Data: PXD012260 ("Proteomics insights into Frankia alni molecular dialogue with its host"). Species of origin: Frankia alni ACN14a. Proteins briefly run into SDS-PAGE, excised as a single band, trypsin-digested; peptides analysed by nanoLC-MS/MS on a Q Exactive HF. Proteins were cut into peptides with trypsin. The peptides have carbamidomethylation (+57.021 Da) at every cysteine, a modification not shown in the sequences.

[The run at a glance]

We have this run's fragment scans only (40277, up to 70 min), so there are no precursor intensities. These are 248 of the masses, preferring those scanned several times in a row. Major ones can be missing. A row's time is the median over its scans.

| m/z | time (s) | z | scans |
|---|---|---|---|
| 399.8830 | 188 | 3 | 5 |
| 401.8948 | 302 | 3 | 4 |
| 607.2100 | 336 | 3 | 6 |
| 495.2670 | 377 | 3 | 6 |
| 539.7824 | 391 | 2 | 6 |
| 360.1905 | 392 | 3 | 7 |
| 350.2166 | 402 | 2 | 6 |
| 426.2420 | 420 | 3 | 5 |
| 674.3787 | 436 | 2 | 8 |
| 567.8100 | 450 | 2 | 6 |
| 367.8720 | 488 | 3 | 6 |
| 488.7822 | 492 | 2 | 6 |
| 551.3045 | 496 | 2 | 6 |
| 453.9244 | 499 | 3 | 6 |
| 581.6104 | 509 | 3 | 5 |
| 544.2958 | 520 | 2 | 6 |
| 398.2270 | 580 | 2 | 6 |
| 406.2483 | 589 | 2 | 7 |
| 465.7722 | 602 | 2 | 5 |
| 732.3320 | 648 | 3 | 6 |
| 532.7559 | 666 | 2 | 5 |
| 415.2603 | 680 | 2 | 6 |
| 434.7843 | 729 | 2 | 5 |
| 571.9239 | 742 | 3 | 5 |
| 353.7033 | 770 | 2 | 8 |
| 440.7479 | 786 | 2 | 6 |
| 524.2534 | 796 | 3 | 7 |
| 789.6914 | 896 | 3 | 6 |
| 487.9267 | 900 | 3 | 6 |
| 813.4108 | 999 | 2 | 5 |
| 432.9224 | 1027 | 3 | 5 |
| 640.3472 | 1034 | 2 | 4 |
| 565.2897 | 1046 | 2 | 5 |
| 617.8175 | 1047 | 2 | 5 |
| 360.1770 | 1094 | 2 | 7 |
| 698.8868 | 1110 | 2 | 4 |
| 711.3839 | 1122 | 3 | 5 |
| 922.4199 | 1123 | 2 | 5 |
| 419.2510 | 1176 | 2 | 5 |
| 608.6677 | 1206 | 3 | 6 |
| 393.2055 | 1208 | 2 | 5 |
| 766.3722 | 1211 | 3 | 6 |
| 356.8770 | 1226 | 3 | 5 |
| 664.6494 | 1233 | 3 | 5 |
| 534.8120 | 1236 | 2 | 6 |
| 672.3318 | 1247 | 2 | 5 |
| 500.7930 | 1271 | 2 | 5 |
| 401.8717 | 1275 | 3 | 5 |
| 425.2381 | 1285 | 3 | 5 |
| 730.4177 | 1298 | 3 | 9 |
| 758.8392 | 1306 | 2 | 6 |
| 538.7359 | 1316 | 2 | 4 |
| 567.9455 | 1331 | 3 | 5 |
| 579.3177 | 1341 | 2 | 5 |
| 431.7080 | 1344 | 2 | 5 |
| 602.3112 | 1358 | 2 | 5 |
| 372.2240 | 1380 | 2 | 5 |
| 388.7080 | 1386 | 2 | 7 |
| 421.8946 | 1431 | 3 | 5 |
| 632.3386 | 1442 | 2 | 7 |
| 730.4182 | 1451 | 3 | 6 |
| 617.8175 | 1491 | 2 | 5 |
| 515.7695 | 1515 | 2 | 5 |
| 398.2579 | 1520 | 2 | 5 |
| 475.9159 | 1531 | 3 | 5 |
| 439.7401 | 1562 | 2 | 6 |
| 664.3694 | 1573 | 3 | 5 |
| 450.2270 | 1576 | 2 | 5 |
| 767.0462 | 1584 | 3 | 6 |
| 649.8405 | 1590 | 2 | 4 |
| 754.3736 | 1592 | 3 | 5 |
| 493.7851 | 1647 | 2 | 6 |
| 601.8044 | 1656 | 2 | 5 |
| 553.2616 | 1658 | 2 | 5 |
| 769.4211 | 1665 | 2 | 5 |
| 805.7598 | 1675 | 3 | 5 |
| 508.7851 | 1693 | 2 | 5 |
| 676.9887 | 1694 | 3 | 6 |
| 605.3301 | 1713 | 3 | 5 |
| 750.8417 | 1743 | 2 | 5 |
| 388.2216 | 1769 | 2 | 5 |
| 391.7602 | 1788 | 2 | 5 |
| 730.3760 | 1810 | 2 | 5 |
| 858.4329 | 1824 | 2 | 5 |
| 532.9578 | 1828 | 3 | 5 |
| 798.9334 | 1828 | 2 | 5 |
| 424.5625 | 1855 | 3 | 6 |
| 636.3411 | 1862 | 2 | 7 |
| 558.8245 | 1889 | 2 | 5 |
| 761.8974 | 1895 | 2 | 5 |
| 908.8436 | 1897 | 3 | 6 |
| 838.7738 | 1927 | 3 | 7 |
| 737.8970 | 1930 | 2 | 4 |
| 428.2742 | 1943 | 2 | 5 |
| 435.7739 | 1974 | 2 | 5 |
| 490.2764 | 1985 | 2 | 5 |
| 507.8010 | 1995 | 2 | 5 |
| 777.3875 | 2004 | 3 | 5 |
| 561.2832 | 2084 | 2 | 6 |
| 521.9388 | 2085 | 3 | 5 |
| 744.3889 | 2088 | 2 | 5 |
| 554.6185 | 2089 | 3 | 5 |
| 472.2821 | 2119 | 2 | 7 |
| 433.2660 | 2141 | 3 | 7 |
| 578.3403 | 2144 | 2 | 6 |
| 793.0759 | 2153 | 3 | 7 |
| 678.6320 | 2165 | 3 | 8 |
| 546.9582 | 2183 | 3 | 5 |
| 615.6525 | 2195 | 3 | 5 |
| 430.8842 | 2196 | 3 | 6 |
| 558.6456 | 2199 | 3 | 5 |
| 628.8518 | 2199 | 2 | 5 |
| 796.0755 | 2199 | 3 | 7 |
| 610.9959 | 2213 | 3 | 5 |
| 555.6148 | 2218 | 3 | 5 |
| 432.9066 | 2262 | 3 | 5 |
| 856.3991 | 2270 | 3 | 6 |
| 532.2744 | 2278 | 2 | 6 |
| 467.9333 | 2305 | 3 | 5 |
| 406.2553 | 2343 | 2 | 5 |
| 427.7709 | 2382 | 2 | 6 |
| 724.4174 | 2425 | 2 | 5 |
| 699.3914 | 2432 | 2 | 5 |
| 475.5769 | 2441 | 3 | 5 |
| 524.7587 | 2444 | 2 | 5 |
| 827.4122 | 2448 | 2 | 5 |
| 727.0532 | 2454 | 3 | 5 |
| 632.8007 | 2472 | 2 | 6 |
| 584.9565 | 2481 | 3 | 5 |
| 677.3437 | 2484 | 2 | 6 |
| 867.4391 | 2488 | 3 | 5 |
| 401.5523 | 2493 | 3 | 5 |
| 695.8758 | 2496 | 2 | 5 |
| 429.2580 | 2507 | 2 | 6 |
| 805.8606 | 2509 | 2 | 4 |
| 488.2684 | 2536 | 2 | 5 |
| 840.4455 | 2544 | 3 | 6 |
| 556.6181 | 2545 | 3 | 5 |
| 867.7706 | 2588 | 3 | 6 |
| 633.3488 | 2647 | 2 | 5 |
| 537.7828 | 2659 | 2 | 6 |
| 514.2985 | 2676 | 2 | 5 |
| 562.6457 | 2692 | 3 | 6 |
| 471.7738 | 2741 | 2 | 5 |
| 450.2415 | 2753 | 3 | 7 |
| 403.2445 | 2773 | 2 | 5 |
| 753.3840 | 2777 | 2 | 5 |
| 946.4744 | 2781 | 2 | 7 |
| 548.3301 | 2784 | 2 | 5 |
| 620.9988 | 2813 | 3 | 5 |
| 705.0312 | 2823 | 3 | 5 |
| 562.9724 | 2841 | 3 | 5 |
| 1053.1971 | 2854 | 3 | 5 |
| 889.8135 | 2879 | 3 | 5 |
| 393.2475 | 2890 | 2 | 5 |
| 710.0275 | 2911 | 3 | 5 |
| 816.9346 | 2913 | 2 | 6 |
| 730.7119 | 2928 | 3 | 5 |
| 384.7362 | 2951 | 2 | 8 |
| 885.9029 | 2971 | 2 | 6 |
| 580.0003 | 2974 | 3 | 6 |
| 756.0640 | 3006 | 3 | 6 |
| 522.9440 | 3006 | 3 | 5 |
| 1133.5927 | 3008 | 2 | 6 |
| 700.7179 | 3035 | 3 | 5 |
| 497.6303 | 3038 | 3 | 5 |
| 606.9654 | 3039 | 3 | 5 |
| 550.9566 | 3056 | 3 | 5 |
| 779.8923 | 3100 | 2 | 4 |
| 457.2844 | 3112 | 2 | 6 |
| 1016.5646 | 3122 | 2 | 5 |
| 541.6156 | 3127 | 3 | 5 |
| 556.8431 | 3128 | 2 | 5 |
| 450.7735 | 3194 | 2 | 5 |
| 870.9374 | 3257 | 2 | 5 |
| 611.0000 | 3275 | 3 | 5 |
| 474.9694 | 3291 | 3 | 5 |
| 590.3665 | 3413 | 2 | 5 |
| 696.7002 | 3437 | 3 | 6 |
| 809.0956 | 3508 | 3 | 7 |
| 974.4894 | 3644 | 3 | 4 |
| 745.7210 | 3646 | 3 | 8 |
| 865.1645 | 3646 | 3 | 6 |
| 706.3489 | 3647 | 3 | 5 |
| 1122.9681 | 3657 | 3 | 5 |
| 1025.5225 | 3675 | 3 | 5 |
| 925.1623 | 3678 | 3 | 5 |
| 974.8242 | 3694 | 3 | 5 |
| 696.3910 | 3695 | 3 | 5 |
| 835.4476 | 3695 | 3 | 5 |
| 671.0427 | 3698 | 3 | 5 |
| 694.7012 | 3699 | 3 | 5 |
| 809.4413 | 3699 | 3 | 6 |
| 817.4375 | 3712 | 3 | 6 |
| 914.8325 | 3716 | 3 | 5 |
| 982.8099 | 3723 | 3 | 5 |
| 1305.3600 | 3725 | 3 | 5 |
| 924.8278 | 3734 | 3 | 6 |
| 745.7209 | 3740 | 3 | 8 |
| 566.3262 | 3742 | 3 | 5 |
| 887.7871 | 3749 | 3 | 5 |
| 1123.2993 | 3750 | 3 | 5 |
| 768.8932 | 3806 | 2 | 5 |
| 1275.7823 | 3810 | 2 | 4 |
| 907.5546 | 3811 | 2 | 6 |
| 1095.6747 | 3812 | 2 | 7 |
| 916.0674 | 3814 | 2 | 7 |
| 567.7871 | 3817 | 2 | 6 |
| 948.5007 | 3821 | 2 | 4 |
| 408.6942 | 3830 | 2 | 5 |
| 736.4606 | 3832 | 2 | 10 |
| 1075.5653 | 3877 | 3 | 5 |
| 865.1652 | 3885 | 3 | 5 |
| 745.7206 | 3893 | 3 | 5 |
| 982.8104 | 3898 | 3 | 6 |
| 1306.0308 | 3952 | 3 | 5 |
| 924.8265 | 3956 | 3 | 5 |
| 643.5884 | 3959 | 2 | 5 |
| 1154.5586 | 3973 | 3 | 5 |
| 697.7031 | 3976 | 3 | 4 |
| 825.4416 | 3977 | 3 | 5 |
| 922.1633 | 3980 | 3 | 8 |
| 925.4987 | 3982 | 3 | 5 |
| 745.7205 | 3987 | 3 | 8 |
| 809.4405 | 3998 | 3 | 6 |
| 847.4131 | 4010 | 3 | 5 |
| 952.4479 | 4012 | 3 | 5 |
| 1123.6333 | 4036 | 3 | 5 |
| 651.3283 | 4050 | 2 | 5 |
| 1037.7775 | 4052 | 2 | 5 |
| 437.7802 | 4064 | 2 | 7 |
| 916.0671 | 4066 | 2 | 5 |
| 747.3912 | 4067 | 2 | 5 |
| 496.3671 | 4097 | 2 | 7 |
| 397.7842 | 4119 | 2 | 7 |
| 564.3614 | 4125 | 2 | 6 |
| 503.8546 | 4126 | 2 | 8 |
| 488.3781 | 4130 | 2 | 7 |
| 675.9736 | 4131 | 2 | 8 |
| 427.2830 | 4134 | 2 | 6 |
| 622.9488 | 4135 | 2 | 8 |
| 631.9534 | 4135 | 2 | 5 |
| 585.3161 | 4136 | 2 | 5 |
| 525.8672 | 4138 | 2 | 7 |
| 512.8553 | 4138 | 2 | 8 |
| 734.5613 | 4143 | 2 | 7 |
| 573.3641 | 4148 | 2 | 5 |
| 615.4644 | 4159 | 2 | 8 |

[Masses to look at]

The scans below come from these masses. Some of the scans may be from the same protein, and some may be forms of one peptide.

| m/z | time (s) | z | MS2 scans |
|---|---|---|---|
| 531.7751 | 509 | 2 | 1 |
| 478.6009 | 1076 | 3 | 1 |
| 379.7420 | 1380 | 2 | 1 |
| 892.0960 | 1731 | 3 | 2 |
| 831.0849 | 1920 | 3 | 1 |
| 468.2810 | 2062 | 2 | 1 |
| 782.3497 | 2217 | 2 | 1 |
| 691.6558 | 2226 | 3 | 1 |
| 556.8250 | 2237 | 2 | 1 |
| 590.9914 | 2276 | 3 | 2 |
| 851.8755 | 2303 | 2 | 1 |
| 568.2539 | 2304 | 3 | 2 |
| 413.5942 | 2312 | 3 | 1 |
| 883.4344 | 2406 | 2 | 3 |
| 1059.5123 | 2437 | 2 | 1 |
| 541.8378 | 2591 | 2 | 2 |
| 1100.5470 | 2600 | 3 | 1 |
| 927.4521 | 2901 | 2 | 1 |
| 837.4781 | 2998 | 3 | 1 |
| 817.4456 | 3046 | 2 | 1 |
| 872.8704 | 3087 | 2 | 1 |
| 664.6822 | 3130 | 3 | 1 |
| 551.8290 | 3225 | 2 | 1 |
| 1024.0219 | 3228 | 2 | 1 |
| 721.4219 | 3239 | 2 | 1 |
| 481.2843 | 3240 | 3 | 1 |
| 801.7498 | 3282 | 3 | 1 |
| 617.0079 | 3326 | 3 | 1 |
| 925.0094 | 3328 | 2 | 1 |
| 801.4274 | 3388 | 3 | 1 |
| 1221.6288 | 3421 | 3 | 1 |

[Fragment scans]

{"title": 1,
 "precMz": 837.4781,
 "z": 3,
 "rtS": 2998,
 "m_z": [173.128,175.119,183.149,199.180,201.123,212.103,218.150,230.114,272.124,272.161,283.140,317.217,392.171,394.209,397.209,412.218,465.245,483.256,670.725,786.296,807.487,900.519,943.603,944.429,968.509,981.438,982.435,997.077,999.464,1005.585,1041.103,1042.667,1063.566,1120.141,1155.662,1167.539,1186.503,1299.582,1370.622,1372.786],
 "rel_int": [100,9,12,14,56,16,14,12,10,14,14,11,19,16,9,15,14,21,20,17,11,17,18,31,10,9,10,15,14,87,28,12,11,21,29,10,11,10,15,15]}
Interpretation: SLAGTAPIADKLNTDVGKLNTLVAK
P(correct): 90%
Protein: Lipoprotein (FRAAL1402, Q0RQW2)
Assigned peaks: 173.128 a2, 201.123 b2, 212.103 internal AGT-18, 218.150 y2, 230.114 internal AGT, 272.124 internal DVG, 272.161 b3, 317.217 y3, 397.209 internal PIAD, 412.218 b5-18, 483.256 b6-18, 807.487 y15^2+, 900.519 y17^2+, 943.603 y9, 997.077 y19-17^2+, 1005.585 y19^2+, 1041.103 y20^2+, 1042.667 y10, 1120.141 y22^2+, 1155.662 y23^2+, 1372.786 y13

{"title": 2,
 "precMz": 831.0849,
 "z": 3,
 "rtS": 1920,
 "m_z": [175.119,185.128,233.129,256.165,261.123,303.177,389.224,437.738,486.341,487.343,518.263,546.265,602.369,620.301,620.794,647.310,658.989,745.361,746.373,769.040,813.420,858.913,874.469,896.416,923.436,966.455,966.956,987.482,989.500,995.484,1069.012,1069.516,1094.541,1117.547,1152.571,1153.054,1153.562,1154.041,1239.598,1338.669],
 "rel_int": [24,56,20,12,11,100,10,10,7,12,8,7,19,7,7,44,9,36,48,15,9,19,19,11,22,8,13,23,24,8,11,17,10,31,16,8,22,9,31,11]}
Interpretation: ALAPYKEGTGYVSYDKVTQDQR selected as M+2
P(correct): 99%
Protein: Lipoprotein (FRAAL1402, Q0RQW2)
Assigned peaks: 175.119 y1, 185.128 b2, 233.129 internal PY-28, 256.165 b3, 261.123 internal PY, 303.177 y2, 437.738 y7^2+, 518.263 internal PYKE, 546.265 y4, 620.301 y10^2+, 647.310 y5, 745.361 y19^3+, 746.373 y6, 769.040 y20^3+, 813.420 b8-17, 858.913 y15^2+, 874.469 y7, 923.436 y16^2+, 987.482 y17^2+, 989.500 y8, 1069.012 y18^2+, 1069.516 y18^2+ iso1, 1117.547 y19^2+, 1152.571 y9, 1153.054 y20^2+, 1153.562 y20^2+ iso1, 1239.598 y10, 1338.669 y11

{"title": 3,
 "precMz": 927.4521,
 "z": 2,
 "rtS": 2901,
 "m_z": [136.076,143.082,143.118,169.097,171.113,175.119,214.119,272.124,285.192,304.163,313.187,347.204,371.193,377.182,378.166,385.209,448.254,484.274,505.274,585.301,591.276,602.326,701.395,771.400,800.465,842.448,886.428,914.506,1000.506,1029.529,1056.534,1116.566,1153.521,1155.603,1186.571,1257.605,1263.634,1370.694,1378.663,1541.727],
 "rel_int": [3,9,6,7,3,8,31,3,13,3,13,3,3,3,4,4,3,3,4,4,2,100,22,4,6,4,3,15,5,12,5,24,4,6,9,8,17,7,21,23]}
Interpretation: AAAVYDFSDNVVPGTTAR
P(correct): 99%
Protein: Glucose-1-phosphate adenylyltransferase (glgC, Q0RH38)
Assigned peaks: 136.076 immonium Y, 143.082 b2, 143.118 internal AV-28, 171.113 internal AV, 175.119 y1, 214.119 b3, 285.192 a4, 313.187 b4, 347.204 y3, 378.166 internal VYD, 448.254 y4, 505.274 y5, 585.301 y6-17, 591.276 b6, 602.326 y6, 701.395 y7, 800.465 y8, 914.506 y9, 1029.529 y10, 1116.566 y11, 1153.521 b11, 1263.634 y12, 1378.663 y13, 1541.727 y14
Probably co-isolated: LAEAGGTVVAVDLPAADER (2+), giving 304.163 y2, 385.209 b4, 771.400 y7, 886.428 y8, 1056.534 y10, 1155.603 y11

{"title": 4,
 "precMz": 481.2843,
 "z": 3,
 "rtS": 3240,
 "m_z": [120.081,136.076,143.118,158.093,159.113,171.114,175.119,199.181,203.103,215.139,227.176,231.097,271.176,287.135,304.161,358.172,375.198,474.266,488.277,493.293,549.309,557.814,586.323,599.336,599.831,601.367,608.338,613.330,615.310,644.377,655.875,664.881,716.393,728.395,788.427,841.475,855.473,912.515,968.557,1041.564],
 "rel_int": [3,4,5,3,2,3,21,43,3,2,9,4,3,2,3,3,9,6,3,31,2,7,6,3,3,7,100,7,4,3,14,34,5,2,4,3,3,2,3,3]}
Interpretation: LLTEIRDLLAER
P(correct): 99%
Protein: Large-conductance mechanosensitive channel (mscL, Q0RUG3)
Assigned peaks: 158.093 y1-17, 175.119 y1, 199.181 a2, 203.103 internal TE-28, 215.139 internal LT, 227.176 b2, 231.097 internal TE, 287.135 y2-17, 304.161 y2, 358.172 y3-17, 375.198 y3, 493.293 y8^2+, 557.814 y9^2+, 599.336 y10-18^2+, 601.367 y5, 608.338 y10^2+, 655.875 y11-18^2+, 664.881 y11^2+, 716.393 y6, 841.475 b7, 855.473 y7-17, 968.557 y8-17

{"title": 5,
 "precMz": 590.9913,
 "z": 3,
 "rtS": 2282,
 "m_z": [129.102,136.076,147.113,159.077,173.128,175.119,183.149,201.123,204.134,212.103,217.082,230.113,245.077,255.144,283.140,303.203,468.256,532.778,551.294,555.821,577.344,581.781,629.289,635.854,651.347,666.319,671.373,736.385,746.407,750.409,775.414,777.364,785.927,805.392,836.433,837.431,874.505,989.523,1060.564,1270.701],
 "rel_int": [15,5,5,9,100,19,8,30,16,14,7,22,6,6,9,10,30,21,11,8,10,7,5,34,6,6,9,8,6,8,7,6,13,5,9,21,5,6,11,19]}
Compared with scan 1, the neutral mass is about 739.46 Da lighter. The peaks in common include that scan's b2. Shifted by that mass, divided by the ion's charge: that scan's y10 to 303.203 (y3 here), y19^2+ to 635.854 (y12^2+ here), y20^2+ to 671.373 (y13^2+ here), y22^2+ to 750.409 (y15^2+ here), y23^2+ to 785.927 (y16^2+ here).
Interpretation: SLAGTAPIADKLNTDVGK
P(correct): 99%
Protein: Lipoprotein (FRAAL1402, Q0RQW2)
Assigned peaks: 129.102 y1-18, 147.113 y1, 159.077 internal GT, 173.128 a2, 201.123 b2, 204.134 y2, 212.103 internal AGT-18, 217.082 internal TD, 230.113 internal AGT, 303.203 y3, 635.854 y12^2+, 671.373 y13^2+, 746.407 y7, 750.409 y15^2+, 775.414 b16-18^2+, 785.927 y16^2+, 874.505 y8, 989.523 y9, 1060.564 y10, 1270.701 y12

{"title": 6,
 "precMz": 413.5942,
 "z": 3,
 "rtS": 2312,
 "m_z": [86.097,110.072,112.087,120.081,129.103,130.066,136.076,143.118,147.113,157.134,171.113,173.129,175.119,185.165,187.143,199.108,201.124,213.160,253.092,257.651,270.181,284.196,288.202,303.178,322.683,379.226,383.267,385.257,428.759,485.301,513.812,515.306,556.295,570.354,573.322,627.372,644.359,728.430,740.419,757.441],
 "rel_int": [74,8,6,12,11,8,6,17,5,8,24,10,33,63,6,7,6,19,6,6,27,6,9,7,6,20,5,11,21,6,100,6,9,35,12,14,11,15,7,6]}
Interpretation: VLGLVLAGGAGRR
P(correct): 99%
Protein: Glucose-1-phosphate adenylyltransferase (glgC, Q0RH38)
Assigned peaks: 86.097 immonium L/I, 112.087 immonium R-17, 143.118 internal LG-28, 171.113 internal LG, 175.119 y1, 185.165 a2, 213.160 b2, 270.181 b3, 284.196 internal LGL, 322.683 y7^2+, 379.226 y8^2+, 383.267 b4, 428.759 y9^2+, 485.301 y10^2+, 513.812 y11^2+, 556.295 y6-17, 570.354 y12^2+, 573.322 y6, 644.359 y7, 740.419 y8-17, 757.441 y8

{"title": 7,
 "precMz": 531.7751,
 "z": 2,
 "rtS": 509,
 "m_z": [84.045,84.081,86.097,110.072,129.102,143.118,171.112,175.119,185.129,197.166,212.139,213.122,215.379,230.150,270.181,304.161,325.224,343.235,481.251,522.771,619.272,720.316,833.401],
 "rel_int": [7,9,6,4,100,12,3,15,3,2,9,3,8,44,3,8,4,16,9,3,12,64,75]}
Interpretation: TKITGEEER
P(correct): 99%
Protein: Lipoprotein (FRAAL1402, Q0RQW2)
Assigned peaks: 84.045 immonium E-18, 84.081 immonium K-17, 86.097 immonium L/I, 175.119 y1, 212.139 b2-18, 213.122 b2-17, 230.150 b2, 304.161 y2, 325.224 b3-18, 343.235 b3, 481.251 y8^2+, 522.771 prec-18^2+, 619.272 y5, 720.316 y6, 833.401 y7

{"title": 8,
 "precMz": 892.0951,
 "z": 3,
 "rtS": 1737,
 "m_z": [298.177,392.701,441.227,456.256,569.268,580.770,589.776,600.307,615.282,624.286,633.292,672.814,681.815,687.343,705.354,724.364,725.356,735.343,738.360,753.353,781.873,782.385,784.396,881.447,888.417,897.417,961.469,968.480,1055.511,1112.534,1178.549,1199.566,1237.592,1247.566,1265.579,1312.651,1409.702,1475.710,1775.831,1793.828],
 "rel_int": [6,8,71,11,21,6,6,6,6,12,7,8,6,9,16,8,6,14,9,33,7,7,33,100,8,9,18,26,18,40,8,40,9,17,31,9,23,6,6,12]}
Interpretation: no confident match

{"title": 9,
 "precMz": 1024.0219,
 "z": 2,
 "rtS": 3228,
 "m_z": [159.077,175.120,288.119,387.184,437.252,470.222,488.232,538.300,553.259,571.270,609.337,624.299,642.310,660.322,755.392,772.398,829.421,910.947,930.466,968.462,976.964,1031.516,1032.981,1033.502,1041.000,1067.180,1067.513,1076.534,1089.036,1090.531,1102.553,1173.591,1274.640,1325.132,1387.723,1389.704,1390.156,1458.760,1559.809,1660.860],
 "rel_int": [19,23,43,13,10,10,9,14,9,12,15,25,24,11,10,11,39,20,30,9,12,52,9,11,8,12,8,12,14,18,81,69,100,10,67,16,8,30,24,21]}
Interpretation: SAEVTTALTAATTGYATYVR
P(correct): 99%
Protein: Lipoprotein (FRAAL1402, Q0RQW2)
Assigned peaks: 159.077 b2, 175.120 y1, 288.119 b3, 387.184 b4, 437.252 y3, 470.222 b5-18, 488.232 b5, 538.300 y4, 571.270 b6-18, 609.337 y5, 642.310 b7-18, 660.322 b7, 755.392 b8-18, 772.398 y6, 829.421 y7, 930.466 y8, 1031.516 y9, 1102.553 y10, 1173.591 y11, 1274.640 y12, 1387.723 y13, 1458.760 y14, 1559.809 y15, 1660.860 y16

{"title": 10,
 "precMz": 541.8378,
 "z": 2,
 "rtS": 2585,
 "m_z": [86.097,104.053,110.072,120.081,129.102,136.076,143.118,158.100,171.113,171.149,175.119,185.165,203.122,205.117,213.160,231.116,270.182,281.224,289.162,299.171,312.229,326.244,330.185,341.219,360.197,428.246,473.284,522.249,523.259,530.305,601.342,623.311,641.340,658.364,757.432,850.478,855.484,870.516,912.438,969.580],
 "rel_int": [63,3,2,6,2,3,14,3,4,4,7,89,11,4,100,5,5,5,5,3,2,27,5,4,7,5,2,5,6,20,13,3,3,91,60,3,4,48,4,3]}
Compared with scan 6, the neutral mass is about 156.10 Da lighter. The peaks in common include that scan's b2, b3 and y1. Moved by the same mass: that scan's y8 to 601.342 (y7 here).
Interpretation: VLGLVLAGGAGR
P(correct): 85%
Alternatives: VLGLVALGGAGR, probability 5%
The peaks leave doubt about the order of one residue pair.
Protein: Glucose-1-phosphate adenylyltransferase (glgC, Q0RH38)
Assigned peaks for the leading candidate: 86.097 immonium L/I, 143.118 internal LG-28, 171.113 internal LG, 175.119 y1, 185.165 a2, 213.160 b2, 270.182 b3, 299.171 internal LAGG, 326.244 internal LVL, 341.219 internal VLAG, 360.197 y4, 601.342 y7, 870.516 y10

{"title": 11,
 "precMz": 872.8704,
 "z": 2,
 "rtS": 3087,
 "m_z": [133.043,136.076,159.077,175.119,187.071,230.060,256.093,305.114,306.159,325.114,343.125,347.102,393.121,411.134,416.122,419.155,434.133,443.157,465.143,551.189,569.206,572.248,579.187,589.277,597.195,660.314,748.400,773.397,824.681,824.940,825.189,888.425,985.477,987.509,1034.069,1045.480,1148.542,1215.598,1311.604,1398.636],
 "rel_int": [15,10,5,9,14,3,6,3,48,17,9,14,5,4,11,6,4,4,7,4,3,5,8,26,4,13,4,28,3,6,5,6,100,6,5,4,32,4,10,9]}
Interpretation: DACSYYPDLAPADMR
P(correct): 99%
Protein: NADH dehydrogenase (FRAAL6227, Q0RCH4)
Assigned peaks: 133.043 immonium C(cam), 136.076 immonium Y, 159.077 a2, 175.119 y1, 187.071 b2, 306.159 y2, 347.102 b3, 393.121 internal CSY-18, 411.134 internal CSY, 416.122 b4-18, 434.133 b4, 569.206 a5, 572.248 y5-17, 579.187 b5-18, 589.277 y5, 597.195 b5, 660.314 y6, 773.397 y7, 888.425 y8, 985.477 y9, 1148.542 y10, 1311.604 y11, 1398.636 y12

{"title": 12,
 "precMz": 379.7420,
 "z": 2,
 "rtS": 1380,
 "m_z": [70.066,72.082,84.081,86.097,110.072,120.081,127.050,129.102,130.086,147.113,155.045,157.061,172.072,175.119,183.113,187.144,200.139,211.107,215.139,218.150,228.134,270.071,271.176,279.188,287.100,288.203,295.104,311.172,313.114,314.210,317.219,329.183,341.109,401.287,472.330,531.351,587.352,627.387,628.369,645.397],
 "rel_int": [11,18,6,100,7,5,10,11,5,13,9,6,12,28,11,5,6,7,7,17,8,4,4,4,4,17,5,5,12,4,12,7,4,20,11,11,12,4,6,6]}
Interpretation: LNTLVAK
P(correct): 99%
Protein: Lipoprotein (FRAAL1402, Q0RQW2)
Assigned peaks: 72.082 immonium V, 84.081 immonium K-17, 86.097 immonium L/I, 129.102 y1-18, 130.086 y1-17, 147.113 y1, 187.144 internal TL-28, 200.139 a2, 211.107 b2-17, 215.139 internal TL, 218.150 y2, 228.134 b2, 311.172 b3-18, 314.210 internal TLV, 317.219 y3, 329.183 b3, 531.351 y5, 627.387 y6-18, 628.369 y6-17, 645.397 y6

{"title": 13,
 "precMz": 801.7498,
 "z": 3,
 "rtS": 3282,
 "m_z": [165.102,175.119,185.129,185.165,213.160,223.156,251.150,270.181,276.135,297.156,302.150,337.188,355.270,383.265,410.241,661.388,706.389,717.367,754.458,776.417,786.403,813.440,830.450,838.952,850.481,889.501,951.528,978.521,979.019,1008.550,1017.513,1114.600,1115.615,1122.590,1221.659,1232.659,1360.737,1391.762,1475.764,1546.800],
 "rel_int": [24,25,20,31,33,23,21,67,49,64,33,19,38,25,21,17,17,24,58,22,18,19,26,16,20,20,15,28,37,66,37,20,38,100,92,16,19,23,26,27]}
Interpretation: ATFQPAQIAN[Deamidated]GATELLDEVGKTK
P(correct): 90%
Protein: Lipoprotein (FRAAL1402, Q0RQW2)
Assigned peaks: 302.150 b3-18, 661.388 y6, 776.417 y7, 830.450 y16^2+, 889.501 y8, 978.521 y19^2+, 979.019 y19^2+ iso1, 1114.600 y10-17, 1360.737 y13, 1475.764 y14, 1546.800 y15

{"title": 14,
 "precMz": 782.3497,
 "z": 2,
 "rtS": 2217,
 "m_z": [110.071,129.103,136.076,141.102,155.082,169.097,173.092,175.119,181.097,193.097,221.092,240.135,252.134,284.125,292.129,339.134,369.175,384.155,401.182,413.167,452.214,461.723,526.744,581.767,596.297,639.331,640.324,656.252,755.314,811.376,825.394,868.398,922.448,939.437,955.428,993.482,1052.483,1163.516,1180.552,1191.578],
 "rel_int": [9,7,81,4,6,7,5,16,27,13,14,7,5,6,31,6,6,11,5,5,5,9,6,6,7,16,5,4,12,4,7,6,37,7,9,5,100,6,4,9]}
Interpretation: GYYQPSGGDAYVMR
P(correct): 99%
Protein: Acetyltransferase (FRAAL1129, Q0RRM4)
Assigned peaks: 136.076 immonium Y, 175.119 y1, 193.097 a2, 221.092 b2, 292.129 internal YQ, 384.155 b3, 526.744 y10^2+, 581.767 y11-18^2+, 639.331 y5, 811.376 y7, 868.398 y8, 955.428 y9, 1052.483 y10, 1163.516 y11-17, 1180.552 y11

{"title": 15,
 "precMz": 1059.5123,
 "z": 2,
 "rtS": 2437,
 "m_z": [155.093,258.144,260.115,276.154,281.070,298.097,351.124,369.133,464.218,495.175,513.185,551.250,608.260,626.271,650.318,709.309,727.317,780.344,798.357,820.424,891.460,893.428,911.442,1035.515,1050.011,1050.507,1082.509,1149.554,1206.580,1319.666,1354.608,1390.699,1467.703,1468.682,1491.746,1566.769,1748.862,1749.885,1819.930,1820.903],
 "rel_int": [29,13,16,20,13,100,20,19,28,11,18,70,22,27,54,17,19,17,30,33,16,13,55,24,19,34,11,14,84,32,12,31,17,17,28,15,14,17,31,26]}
Interpretation: HCAGSLTAIGNGSAGIVSGMEK selected as M+1
P(correct): 90%
Protein: Probable acetyl-CoA acetyltransferase (FRAAL3973, Q0RIQ2)
Assigned peaks: 258.144 y2-18, 276.154 y2, 298.097 b2, 351.124 b3-18, 369.133 b3, 464.218 y4, 495.175 b5-18, 513.185 b5, 551.250 y5, 608.260 b6-18, 626.271 b6, 650.318 y6, 709.309 b7-18, 727.317 b7, 780.344 b8-18, 798.357 b8, 820.424 y8, 891.460 y9, 893.428 b9-18, 911.442 b9, 1035.515 y11, 1050.011 prec-18^2+, 1050.507 prec-18^2+ iso1, 1082.509 b11, 1149.554 y12, 1206.580 y13, 1319.666 y14, 1354.608 b15, 1390.699 y15, 1467.703 b16, 1491.746 y16, 1566.769 b17, 1819.930 y20

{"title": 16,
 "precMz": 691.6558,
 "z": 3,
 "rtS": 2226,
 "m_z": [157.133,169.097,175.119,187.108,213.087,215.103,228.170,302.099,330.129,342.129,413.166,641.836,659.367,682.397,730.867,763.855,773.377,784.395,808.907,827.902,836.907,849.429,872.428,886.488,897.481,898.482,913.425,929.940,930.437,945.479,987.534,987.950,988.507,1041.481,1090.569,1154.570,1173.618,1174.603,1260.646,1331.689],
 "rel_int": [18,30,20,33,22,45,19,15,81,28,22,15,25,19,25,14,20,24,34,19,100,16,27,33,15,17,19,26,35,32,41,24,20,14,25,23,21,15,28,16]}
Interpretation: VDDAPDEASWTGFHRLEK
P(correct): 90%
Protein: Lipoprotein (FRAAL1402, Q0RQW2)
Assigned peaks: 169.097 internal AP, 187.108 a2, 213.087 internal PD, 215.103 b2, 302.099 internal DDA, 330.129 b3, 342.129 internal PDE, 413.166 internal APDE, 682.397 y5, 730.867 y12^2+, 827.902 y14-18^2+, 836.907 y14^2+, 872.428 y15^2+, 886.488 y7, 929.940 y16^2+, 930.437 y16^2+ iso1, 987.534 y8, 1173.618 y9, 1260.646 y10, 1331.689 y11

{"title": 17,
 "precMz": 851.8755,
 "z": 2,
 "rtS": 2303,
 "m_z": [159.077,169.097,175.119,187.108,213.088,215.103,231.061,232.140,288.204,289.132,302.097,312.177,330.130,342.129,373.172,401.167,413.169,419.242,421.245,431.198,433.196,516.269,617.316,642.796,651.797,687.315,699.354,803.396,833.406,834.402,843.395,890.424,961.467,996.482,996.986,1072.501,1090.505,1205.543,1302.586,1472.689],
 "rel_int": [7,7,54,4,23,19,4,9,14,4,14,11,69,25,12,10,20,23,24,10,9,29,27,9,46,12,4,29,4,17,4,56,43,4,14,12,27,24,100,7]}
Compared with scan 16, the neutral mass is about 370.21 Da lighter. Recurring here: that scan's b2 and b3. Moved by the same mass: scan 16's y7 to 516.269 (y4 here), y8 to 617.316 (y5 here), y9 to 803.396 (y6 here), y10 to 890.424 (y7 here), y11 to 961.467 (y8 here).
Interpretation: VDDAPDEASWTGFHR
P(correct): 99%
Protein: Lipoprotein (FRAAL1402, Q0RQW2)
Assigned peaks: 159.077 internal AS, 169.097 internal AP, 175.119 y1, 187.108 a2, 213.088 internal PD, 215.103 b2, 231.061 internal DD, 302.097 internal DDA, 312.177 y2, 330.130 b3, 342.129 internal PDE, 373.172 a4, 401.167 b4, 413.169 internal APDE, 516.269 y4, 617.316 y5, 642.796 y11-18^2+, 651.797 y11^2+, 687.315 y12^2+, 803.396 y6, 890.424 y7, 961.467 y8, 1072.501 y9-18, 1090.505 y9, 1205.543 y10, 1302.586 y11

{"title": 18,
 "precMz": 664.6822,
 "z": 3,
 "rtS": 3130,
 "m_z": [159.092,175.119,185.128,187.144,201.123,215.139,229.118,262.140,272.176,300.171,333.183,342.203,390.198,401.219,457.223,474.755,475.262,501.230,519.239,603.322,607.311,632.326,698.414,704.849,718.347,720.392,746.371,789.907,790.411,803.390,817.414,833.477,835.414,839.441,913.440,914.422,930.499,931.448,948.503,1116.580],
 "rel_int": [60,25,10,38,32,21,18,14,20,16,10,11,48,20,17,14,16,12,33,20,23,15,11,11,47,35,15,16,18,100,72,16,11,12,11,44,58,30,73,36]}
Interpretation: YSKLDLLDIQGNIEGADK
P(correct): 99%
Protein: Lipoprotein (FRAAL1402, Q0RQW2)
Assigned peaks: 201.123 internal LD-28, 229.118 internal LD, 262.140 y2, 342.203 internal LDL, 390.198 y4, 457.223 y9-18^2+, 474.755 b8^2+, 501.230 y5-18, 519.239 y5, 607.311 b5, 632.326 y6, 720.392 b6, 746.371 y7, 803.390 y8, 833.477 b7, 913.440 y9-18, 914.422 y9-17, 930.499 b8-18, 931.448 y9, 948.503 b8

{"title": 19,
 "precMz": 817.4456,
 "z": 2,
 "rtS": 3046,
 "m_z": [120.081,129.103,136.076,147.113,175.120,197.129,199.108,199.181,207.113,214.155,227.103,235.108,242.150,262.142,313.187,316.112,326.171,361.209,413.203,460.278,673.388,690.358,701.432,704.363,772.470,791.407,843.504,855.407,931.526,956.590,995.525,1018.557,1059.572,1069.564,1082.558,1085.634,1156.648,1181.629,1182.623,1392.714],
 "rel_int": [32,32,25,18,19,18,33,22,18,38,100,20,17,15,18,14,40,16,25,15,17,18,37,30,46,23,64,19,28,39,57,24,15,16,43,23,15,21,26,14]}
Interpretation: ILPEVSPAM[Oxidation]GLYTVK
P(correct): 90%
Protein: NADH dehydrogenase (FRAAL6227, Q0RCH4)
Assigned peaks: 129.103 y1-18, 136.076 immonium Y, 147.113 y1, 199.181 a2, 704.363 y13^2+, 931.526 y9-64, 995.525 y9, 1018.557 y10-64, 1082.558 y10, 1181.629 y11, 1182.623 y11 iso1
Probably co-isolated: YAEDAELAAGVAVVTR (2+), giving 175.120 y1, 235.108 b2, 701.432 y7, 772.470 y8, 843.504 y9, 956.590 y10, 1085.634 y11

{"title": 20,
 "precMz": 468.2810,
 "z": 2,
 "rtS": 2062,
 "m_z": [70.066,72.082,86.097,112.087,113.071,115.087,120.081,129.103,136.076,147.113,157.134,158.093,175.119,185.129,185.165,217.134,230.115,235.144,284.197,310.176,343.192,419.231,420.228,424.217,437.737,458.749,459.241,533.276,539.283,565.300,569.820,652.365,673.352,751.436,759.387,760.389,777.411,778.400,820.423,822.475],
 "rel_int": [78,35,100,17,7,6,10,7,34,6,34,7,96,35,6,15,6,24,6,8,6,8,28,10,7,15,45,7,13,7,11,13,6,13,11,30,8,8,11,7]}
Interpretation: IAVLTQYK
P(correct): 99%
Protein: Glucose-1-phosphate adenylyltransferase (glgC, Q0RH38)
Assigned peaks: 72.082 immonium V, 86.097 immonium L/I, 129.103 y1-18, 136.076 immonium Y, 147.113 y1, 157.134 a2, 185.129 b2, 284.197 b3, 310.176 y2, 420.228 y3-18, 539.283 y4, 652.365 y5, 751.436 y6, 822.475 y7

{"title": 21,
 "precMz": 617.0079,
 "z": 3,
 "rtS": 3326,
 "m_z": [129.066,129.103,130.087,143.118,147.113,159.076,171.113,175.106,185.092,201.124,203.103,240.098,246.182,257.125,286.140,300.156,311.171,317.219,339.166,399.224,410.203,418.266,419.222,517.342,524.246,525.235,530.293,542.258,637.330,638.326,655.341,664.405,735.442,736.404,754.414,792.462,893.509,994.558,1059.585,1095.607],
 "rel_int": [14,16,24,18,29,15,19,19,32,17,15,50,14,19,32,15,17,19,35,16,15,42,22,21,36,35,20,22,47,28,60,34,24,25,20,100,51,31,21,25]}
Interpretation: QQVADLVTTTGAFVTAVK
P(correct): 99%
Protein: Lipoprotein (FRAAL1402, Q0RQW2)
Assigned peaks: 129.066 internal GA, 129.103 y1-18, 130.087 y1-17, 143.118 internal VA-28, 147.113 y1, 159.076 internal TG, 171.113 internal VA, 185.092 internal TT-18, 201.124 y4-17^2+, 203.103 internal TT, 240.098 b2-17, 246.182 y2, 257.125 b2, 286.140 internal VAD, 300.156 internal ADL, 317.219 y3, 339.166 b3-17, 399.224 internal VADL, 410.203 b4-17, 418.266 y4, 524.246 b5-18, 525.235 b5-17, 542.258 b5, 637.330 b6-18, 655.341 b6, 664.405 y6, 735.442 y7, 736.404 b7-18, 754.414 b7, 792.462 y8, 893.509 y9, 994.558 y10, 1095.607 y11

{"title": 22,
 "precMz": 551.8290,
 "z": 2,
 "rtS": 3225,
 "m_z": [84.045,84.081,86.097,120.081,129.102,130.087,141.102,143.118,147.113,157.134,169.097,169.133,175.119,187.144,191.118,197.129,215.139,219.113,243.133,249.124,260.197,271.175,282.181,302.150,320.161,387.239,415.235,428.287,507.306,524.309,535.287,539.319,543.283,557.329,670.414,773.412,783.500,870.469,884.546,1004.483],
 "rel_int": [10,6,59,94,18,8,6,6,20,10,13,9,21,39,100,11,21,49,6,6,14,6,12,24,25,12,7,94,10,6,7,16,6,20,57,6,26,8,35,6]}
Interpretation: AFTLLEPALK
P(correct): 99%
Protein: Lipoprotein (FRAAL1402, Q0RQW2)
Assigned peaks: 84.045 immonium E-18, 84.081 immonium K-17, 86.097 immonium L/I, 120.081 immonium F, 129.102 y1-18, 130.087 y1-17, 141.102 internal PA-28, 147.113 y1, 169.097 internal PA, 187.144 internal TL-28, 191.118 a2, 197.129 internal TL-18, 215.139 internal TL, 219.113 b2, 243.133 internal LE, 249.124 internal FT, 260.197 y2, 282.181 internal PAL, 302.150 b3-18, 320.161 b3, 415.235 b4-18, 428.287 y4, 507.306 y9-18^2+, 539.319 y5-18, 557.329 y5, 670.414 y6, 783.500 y7, 884.546 y8

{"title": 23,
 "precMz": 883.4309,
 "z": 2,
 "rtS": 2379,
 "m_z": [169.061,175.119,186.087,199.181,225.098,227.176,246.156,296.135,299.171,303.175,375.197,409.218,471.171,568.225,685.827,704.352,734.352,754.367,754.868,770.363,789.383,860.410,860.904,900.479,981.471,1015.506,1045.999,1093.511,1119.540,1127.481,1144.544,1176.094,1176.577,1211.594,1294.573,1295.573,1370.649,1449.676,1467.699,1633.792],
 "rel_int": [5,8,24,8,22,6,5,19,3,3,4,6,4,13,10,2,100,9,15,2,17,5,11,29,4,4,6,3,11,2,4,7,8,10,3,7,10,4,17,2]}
Interpretation: GQIPPEEDPVLTDEAR
P(correct): 99%
Protein: Large-conductance mechanosensitive channel (mscL, Q0RUG3)
Assigned peaks: 169.061 b2-17, 175.119 y1, 186.087 b2, 246.156 y2, 299.171 b3, 375.197 y3, 471.171 internal PEED, 568.225 internal PPEED, 685.827 y12^2+, 704.352 y6, 734.352 y13^2+, 900.479 y8, 1015.506 y9, 1144.544 y10, 1370.649 y12, 1449.676 y13-18, 1467.699 y13

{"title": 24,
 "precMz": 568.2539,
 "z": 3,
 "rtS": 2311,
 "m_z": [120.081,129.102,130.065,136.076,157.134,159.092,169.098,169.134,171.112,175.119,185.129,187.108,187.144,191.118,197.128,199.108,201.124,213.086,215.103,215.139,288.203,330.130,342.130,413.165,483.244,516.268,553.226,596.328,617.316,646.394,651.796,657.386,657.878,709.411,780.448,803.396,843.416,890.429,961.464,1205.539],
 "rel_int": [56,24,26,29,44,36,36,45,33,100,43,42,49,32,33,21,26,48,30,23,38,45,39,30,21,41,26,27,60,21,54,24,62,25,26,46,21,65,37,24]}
Same neutral mass as scan 17, in a different charge state and at about the same time. Recurring here: scan 17's y1, y4, y5, y6, y7, y8, y10 and y11^2+.
Interpretation: VDDAPDEASWTGFHR
P(correct): 99%
Protein: Lipoprotein (FRAAL1402, Q0RQW2)
Assigned peaks: 120.081 immonium F, 159.092 immonium W, 169.098 internal AP, 175.119 y1, 187.108 a2, 213.086 internal PD, 215.103 b2, 330.130 b3, 342.130 internal PDE, 413.165 internal APDE, 516.268 y4, 617.316 y5, 651.796 y11^2+, 803.396 y6, 890.429 y7, 961.464 y8, 1205.539 y10

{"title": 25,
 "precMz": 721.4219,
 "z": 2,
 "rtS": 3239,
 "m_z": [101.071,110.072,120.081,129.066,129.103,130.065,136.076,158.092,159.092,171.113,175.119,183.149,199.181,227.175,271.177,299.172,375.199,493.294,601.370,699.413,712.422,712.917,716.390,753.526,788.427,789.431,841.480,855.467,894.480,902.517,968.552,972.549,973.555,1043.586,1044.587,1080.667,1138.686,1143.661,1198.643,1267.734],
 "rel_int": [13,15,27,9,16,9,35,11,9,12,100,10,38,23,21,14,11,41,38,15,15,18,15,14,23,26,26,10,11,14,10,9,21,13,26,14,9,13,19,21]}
Same neutral mass as scan 4, at another charge and at about the same time. Shared peaks include that scan's b2, b7, y1, y3, y5, y6 and y8^2+.
Interpretation: LLTEIRDLLAER
P(correct): 99%
Protein: Large-conductance mechanosensitive channel (mscL, Q0RUG3)
Assigned peaks: 158.092 y1-17, 175.119 y1, 199.181 a2, 227.175 b2, 375.199 y3, 493.294 y8^2+, 601.370 y5, 712.422 prec-18^2+, 712.917 prec-18^2+ iso1, 716.390 y6, 841.480 b7, 855.467 y7-17, 968.552 y8-17, 1138.686 b10, 1198.643 y10-17, 1267.734 b11
Probably co-isolated: AGGIVAALGSGLVAER (2+), giving 129.066 b2, 299.172 b4, 788.427 y8, 972.549 y10, 1043.586 y11

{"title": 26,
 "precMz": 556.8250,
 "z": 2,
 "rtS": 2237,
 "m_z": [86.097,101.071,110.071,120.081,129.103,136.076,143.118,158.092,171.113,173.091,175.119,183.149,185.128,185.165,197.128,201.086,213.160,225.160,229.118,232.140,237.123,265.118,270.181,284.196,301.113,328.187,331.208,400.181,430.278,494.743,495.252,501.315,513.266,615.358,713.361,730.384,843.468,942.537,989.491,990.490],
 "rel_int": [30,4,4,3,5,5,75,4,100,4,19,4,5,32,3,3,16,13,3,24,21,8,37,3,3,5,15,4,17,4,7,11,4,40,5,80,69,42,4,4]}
Interpretation: AVVLDNAVVGR
P(correct): 99%
Protein: Glucose-1-phosphate adenylyltransferase (glgC, Q0RH38)
Assigned peaks: 86.097 immonium L/I, 143.118 a2, 158.092 y1-17, 171.113 b2, 175.119 y1, 185.165 internal VL-28, 213.160 internal VL, 229.118 internal LD, 232.140 y2, 270.181 b3, 301.113 internal DNA, 328.187 internal VLD, 331.208 y3, 400.181 internal DNAV, 430.278 y4, 501.315 y5, 615.358 y6, 713.361 y7-17, 730.384 y7, 843.468 y8, 942.537 y9

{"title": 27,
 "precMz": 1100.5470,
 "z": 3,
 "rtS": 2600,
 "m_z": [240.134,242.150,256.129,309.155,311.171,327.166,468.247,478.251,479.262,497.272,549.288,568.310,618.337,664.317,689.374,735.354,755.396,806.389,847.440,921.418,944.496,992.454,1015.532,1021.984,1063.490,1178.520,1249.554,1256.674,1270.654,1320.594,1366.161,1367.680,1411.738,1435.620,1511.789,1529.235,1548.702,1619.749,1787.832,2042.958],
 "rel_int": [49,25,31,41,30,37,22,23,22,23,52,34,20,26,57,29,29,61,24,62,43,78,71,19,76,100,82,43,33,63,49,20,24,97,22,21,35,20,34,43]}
Interpretation: VAAPASAPAAGIHAAPGTPAAIDAADAADAADATTEK selected as M+1
P(correct): 99%
Protein: NADH dehydrogenase (FRAAL6227, Q0RCH4)
Assigned peaks: 240.134 internal AAP, 242.150 b3, 256.129 internal PAS, 311.171 internal AAPA, 327.166 internal APAS, 468.247 internal PAAID, 478.251 y4, 479.262 b6-18, 497.272 b6, 549.288 y5, 568.310 b7, 664.317 y6, 735.354 y7, 806.389 y8, 921.418 y9, 992.454 y10, 1021.984 y22^2+, 1063.490 y11, 1178.520 y12, 1249.554 y13, 1256.674 b15, 1320.594 y14, 1366.161 y30^2+, 1435.620 y15, 1511.789 b18, 1529.235 y34^2+, 1548.702 y16, 1619.749 y17, 1787.832 y19, 2042.958 y22

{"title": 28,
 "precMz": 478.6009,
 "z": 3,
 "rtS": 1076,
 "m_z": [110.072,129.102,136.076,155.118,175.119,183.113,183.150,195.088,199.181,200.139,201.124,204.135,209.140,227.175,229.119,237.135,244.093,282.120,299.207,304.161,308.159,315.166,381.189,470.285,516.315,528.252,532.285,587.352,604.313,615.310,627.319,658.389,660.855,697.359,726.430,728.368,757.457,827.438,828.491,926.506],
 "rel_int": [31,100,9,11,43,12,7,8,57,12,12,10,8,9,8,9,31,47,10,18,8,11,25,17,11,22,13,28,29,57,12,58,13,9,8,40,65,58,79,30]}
Interpretation: IISGHVVTVSHER
P(correct): 99%
Protein: NADH dehydrogenase (FRAAL6227, Q0RCH4)
Assigned peaks: 110.072 immonium H, 175.119 y1, 199.181 a2, 227.175 b2, 282.120 internal SGH, 304.161 y2, 381.189 internal SGHV, 528.252 y4, 532.285 y9^2+, 604.313 y11^2+, 627.319 y5, 660.855 y12^2+, 728.368 y6, 827.438 y7, 926.506 y8
Probably co-isolated: KAVAAVIER (2+), giving 200.139 b2, 299.207 b3, 516.315 y4, 587.352 y5, 658.389 y6, 757.457 y7, 828.491 y8

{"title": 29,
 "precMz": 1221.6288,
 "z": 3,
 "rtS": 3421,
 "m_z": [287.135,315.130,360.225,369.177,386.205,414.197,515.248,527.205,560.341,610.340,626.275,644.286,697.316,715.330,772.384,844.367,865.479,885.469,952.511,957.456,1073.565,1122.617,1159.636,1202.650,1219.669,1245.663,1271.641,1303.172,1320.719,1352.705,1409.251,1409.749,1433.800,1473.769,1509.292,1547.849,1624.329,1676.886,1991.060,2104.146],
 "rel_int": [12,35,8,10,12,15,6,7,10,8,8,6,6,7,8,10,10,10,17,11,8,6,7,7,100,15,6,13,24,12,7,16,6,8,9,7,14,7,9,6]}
Interpretation: GADAVTEAELVDGDTILGEKENLTPGLSGTFSLNVK selected as M+2
P(correct): 99%
Protein: Lipoprotein (FRAAL1402, Q0RQW2)
Assigned peaks: 287.135 a4, 315.130 b4, 360.225 y3, 386.205 a5, 414.197 b5, 515.248 b6, 560.341 y5, 610.340 y12^2+, 626.275 b7-18, 644.286 b7, 697.316 b8-18, 715.330 b8, 844.367 b9, 865.479 y8, 952.511 y9, 957.456 b10, 1122.617 y11, 1159.636 y22^2+, 1202.650 y12-17, 1219.669 y12, 1245.663 y24^2+, 1303.172 y25^2+, 1320.719 y13, 1352.705 y26^2+, 1409.251 y27^2+, 1409.749 y27^2+ iso1, 1433.800 y14, 1473.769 y28^2+, 1509.292 y29^2+, 1547.849 y15, 1624.329 y31^2+, 1676.886 y16, 1991.060 y19, 2104.146 y20

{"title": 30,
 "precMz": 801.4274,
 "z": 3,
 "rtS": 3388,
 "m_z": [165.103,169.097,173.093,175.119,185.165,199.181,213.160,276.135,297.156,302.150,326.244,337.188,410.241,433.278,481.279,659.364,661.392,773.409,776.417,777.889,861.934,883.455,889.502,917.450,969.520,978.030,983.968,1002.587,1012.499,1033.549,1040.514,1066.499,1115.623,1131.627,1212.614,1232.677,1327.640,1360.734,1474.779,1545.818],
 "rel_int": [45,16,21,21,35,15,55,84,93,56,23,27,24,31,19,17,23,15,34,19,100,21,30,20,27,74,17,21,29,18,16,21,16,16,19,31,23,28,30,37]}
Relative to scan 13, this peptide measures about 0.97 Da lighter. Recurring here: that scan's y6, y7, y8 and y13. Moved by the same mass, divided by the ion's charge: that scan's y14 to 1474.779, y15 to 1545.818, y19^2+ to 978.030.
Interpretation: ATFQPAQIANGATELLDEVGKTK
P(correct): 99%
Protein: Lipoprotein (FRAAL1402, Q0RQW2)
Assigned peaks: 173.093 b2, 297.156 internal QPA, 302.150 b3-18, 410.241 internal PAQI, 433.278 y4, 481.279 internal PAQIA, 661.392 y6, 773.409 y15^2+, 776.417 y7, 889.502 y8, 969.520 y19-17^2+, 978.030 y19^2+, 1002.587 y9, 1033.549 y20-17^2+, 1131.627 y10, 1232.677 y11, 1360.734 y13, 1474.779 y14, 1545.818 y15

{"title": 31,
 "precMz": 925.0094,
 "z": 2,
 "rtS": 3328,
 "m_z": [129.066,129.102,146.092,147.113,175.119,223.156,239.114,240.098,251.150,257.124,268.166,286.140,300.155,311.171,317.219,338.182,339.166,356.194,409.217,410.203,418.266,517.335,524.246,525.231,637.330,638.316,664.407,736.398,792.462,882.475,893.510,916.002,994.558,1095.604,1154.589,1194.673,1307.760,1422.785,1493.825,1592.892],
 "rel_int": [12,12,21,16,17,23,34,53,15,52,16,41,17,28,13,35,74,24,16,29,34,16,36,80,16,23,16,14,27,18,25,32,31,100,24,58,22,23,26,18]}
The same neutral mass as scan 21, at another charge and at about the same time. Shared peaks include that scan's y1, y3, y4, y6, y8, y9, y10 and y11.
Interpretation: QQVADLVTTTGAFVTAVK
P(correct): 99%
Protein: Lipoprotein (FRAAL1402, Q0RQW2)
Assigned peaks: 129.066 internal GA, 129.102 y1-18, 147.113 y1, 239.114 b2-18, 240.098 b2-17, 257.124 b2, 286.140 internal VAD, 300.155 internal ADL, 317.219 y3, 338.182 b3-18, 339.166 b3-17, 356.194 b3, 409.217 b4-18, 410.203 b4-17, 418.266 y4, 517.335 y5, 524.246 b5-18, 525.231 b5-17, 637.330 b6-18, 638.316 b6-17, 664.407 y6, 736.398 b7-18, 792.462 y8, 893.510 y9, 916.002 prec-18^2+, 994.558 y10, 1095.604 y11, 1194.673 y12, 1307.760 y13, 1422.785 y14, 1493.825 y15, 1592.892 y16

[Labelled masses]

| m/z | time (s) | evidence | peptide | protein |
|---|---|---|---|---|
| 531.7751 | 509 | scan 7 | TKITGEEER | Lipoprotein (Q0RQW2) |
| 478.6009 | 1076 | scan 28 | IISGHVVTVSHER | NADH dehydrogenase (Q0RCH4) |
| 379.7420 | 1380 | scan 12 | LNTLVAK | Lipoprotein (Q0RQW2) |
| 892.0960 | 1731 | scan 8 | unknown | - |
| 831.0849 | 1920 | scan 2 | ALAPYKEGTGYVSYDKVTQDQR selected as M+2 | Lipoprotein (Q0RQW2) |
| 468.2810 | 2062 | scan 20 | IAVLTQYK | glgC |
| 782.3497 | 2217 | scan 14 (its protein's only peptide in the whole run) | GYYQPSGGDAYVMR | Acetyltransferase (Q0RRM4) (rests on one peptide) |
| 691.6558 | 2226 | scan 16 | VDDAPDEASWTGFHRLEK | Lipoprotein (Q0RQW2) |
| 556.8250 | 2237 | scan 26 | AVVLDNAVVGR | glgC |
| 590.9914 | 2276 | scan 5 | SLAGTAPIADKLNTDVGK | Lipoprotein (Q0RQW2) |
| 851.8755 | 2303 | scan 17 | VDDAPDEASWTGFHR | Lipoprotein (Q0RQW2) |
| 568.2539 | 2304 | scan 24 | VDDAPDEASWTGFHR | Lipoprotein (Q0RQW2) |
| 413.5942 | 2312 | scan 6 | VLGLVLAGGAGRR | glgC |
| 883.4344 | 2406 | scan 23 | GQIPPEEDPVLTDEAR | mscL |
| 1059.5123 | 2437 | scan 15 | HCAGSLTAIGNGSAGIVSGMEK selected as M+1 | Probable acetyl-CoA acetyltransferase (Q0RIQ2) |
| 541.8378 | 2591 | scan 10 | VLGLVLAGGAGR | glgC |
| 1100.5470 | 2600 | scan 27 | VAAPASAPAAGIHAAPGTPAAIDAADAADAADATTEK selected as M+1 | NADH dehydrogenase (Q0RCH4) |
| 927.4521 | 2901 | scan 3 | AAAVYDFSDNVVPGTTAR | glgC |
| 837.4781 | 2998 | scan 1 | SLAGTAPIADKLNTDVGKLNTLVAK | Lipoprotein (Q0RQW2) |
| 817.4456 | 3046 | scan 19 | ILPEVSPAM[Oxidation]GLYTVK | NADH dehydrogenase (Q0RCH4) |
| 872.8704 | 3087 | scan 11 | DACSYYPDLAPADMR | NADH dehydrogenase (Q0RCH4) |
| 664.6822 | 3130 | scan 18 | YSKLDLLDIQGNIEGADK | Lipoprotein (Q0RQW2) |
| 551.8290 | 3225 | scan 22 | AFTLLEPALK | Lipoprotein (Q0RQW2) |
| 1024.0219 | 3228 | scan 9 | SAEVTTALTAATTGYATYVR | Lipoprotein (Q0RQW2) |
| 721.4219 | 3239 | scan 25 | LLTEIRDLLAER | mscL |
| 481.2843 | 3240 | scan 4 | LLTEIRDLLAER | mscL |
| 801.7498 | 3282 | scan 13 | ATFQPAQIAN[Deamidated]GATELLDEVGKTK | Lipoprotein (Q0RQW2) |
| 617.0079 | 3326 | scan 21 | QQVADLVTTTGAFVTAVK | Lipoprotein (Q0RQW2) |
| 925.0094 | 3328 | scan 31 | QQVADLVTTTGAFVTAVK | Lipoprotein (Q0RQW2) |
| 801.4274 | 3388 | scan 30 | ATFQPAQIANGATELLDEVGKTK | Lipoprotein (Q0RQW2) |
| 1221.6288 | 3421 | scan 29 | GADAVTEAELVDGDTILGEKENLTPGLSGTFSLNVK selected as M+2 | Lipoprotein (Q0RQW2) |

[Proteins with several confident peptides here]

- Scans 1, 2, 5, 7, 9, 12, 13, 16, 17, 18, 21, 22, 24, 29, 30 and 31: 13 peptides of Lipoprotein (FRAAL1402, Q0RQW2). These scans cover residues 5-40, 73-110, 149-166, 173-255 and 275-296 of its 319 residues.
- Scans 3, 6, 10, 20 and 26: 5 peptides of Glucose-1-phosphate adenylyltransferase (glgC, Q0RH38). These scans cover residues 6-18, 55-62, 238-255 and 351-361 of its 412 residues.
- Scans 4, 23 and 25: 2 peptides of Large-conductance mechanosensitive channel (mscL, Q0RUG3). These scans cover residues 100-127 of its 131 residues.
- Scans 11, 19, 27 and 28: 4 peptides of NADH dehydrogenase (FRAAL6227, Q0RCH4). These scans cover residues 77-89, 189-203, 213-227 and 433-469 of its 509 residues.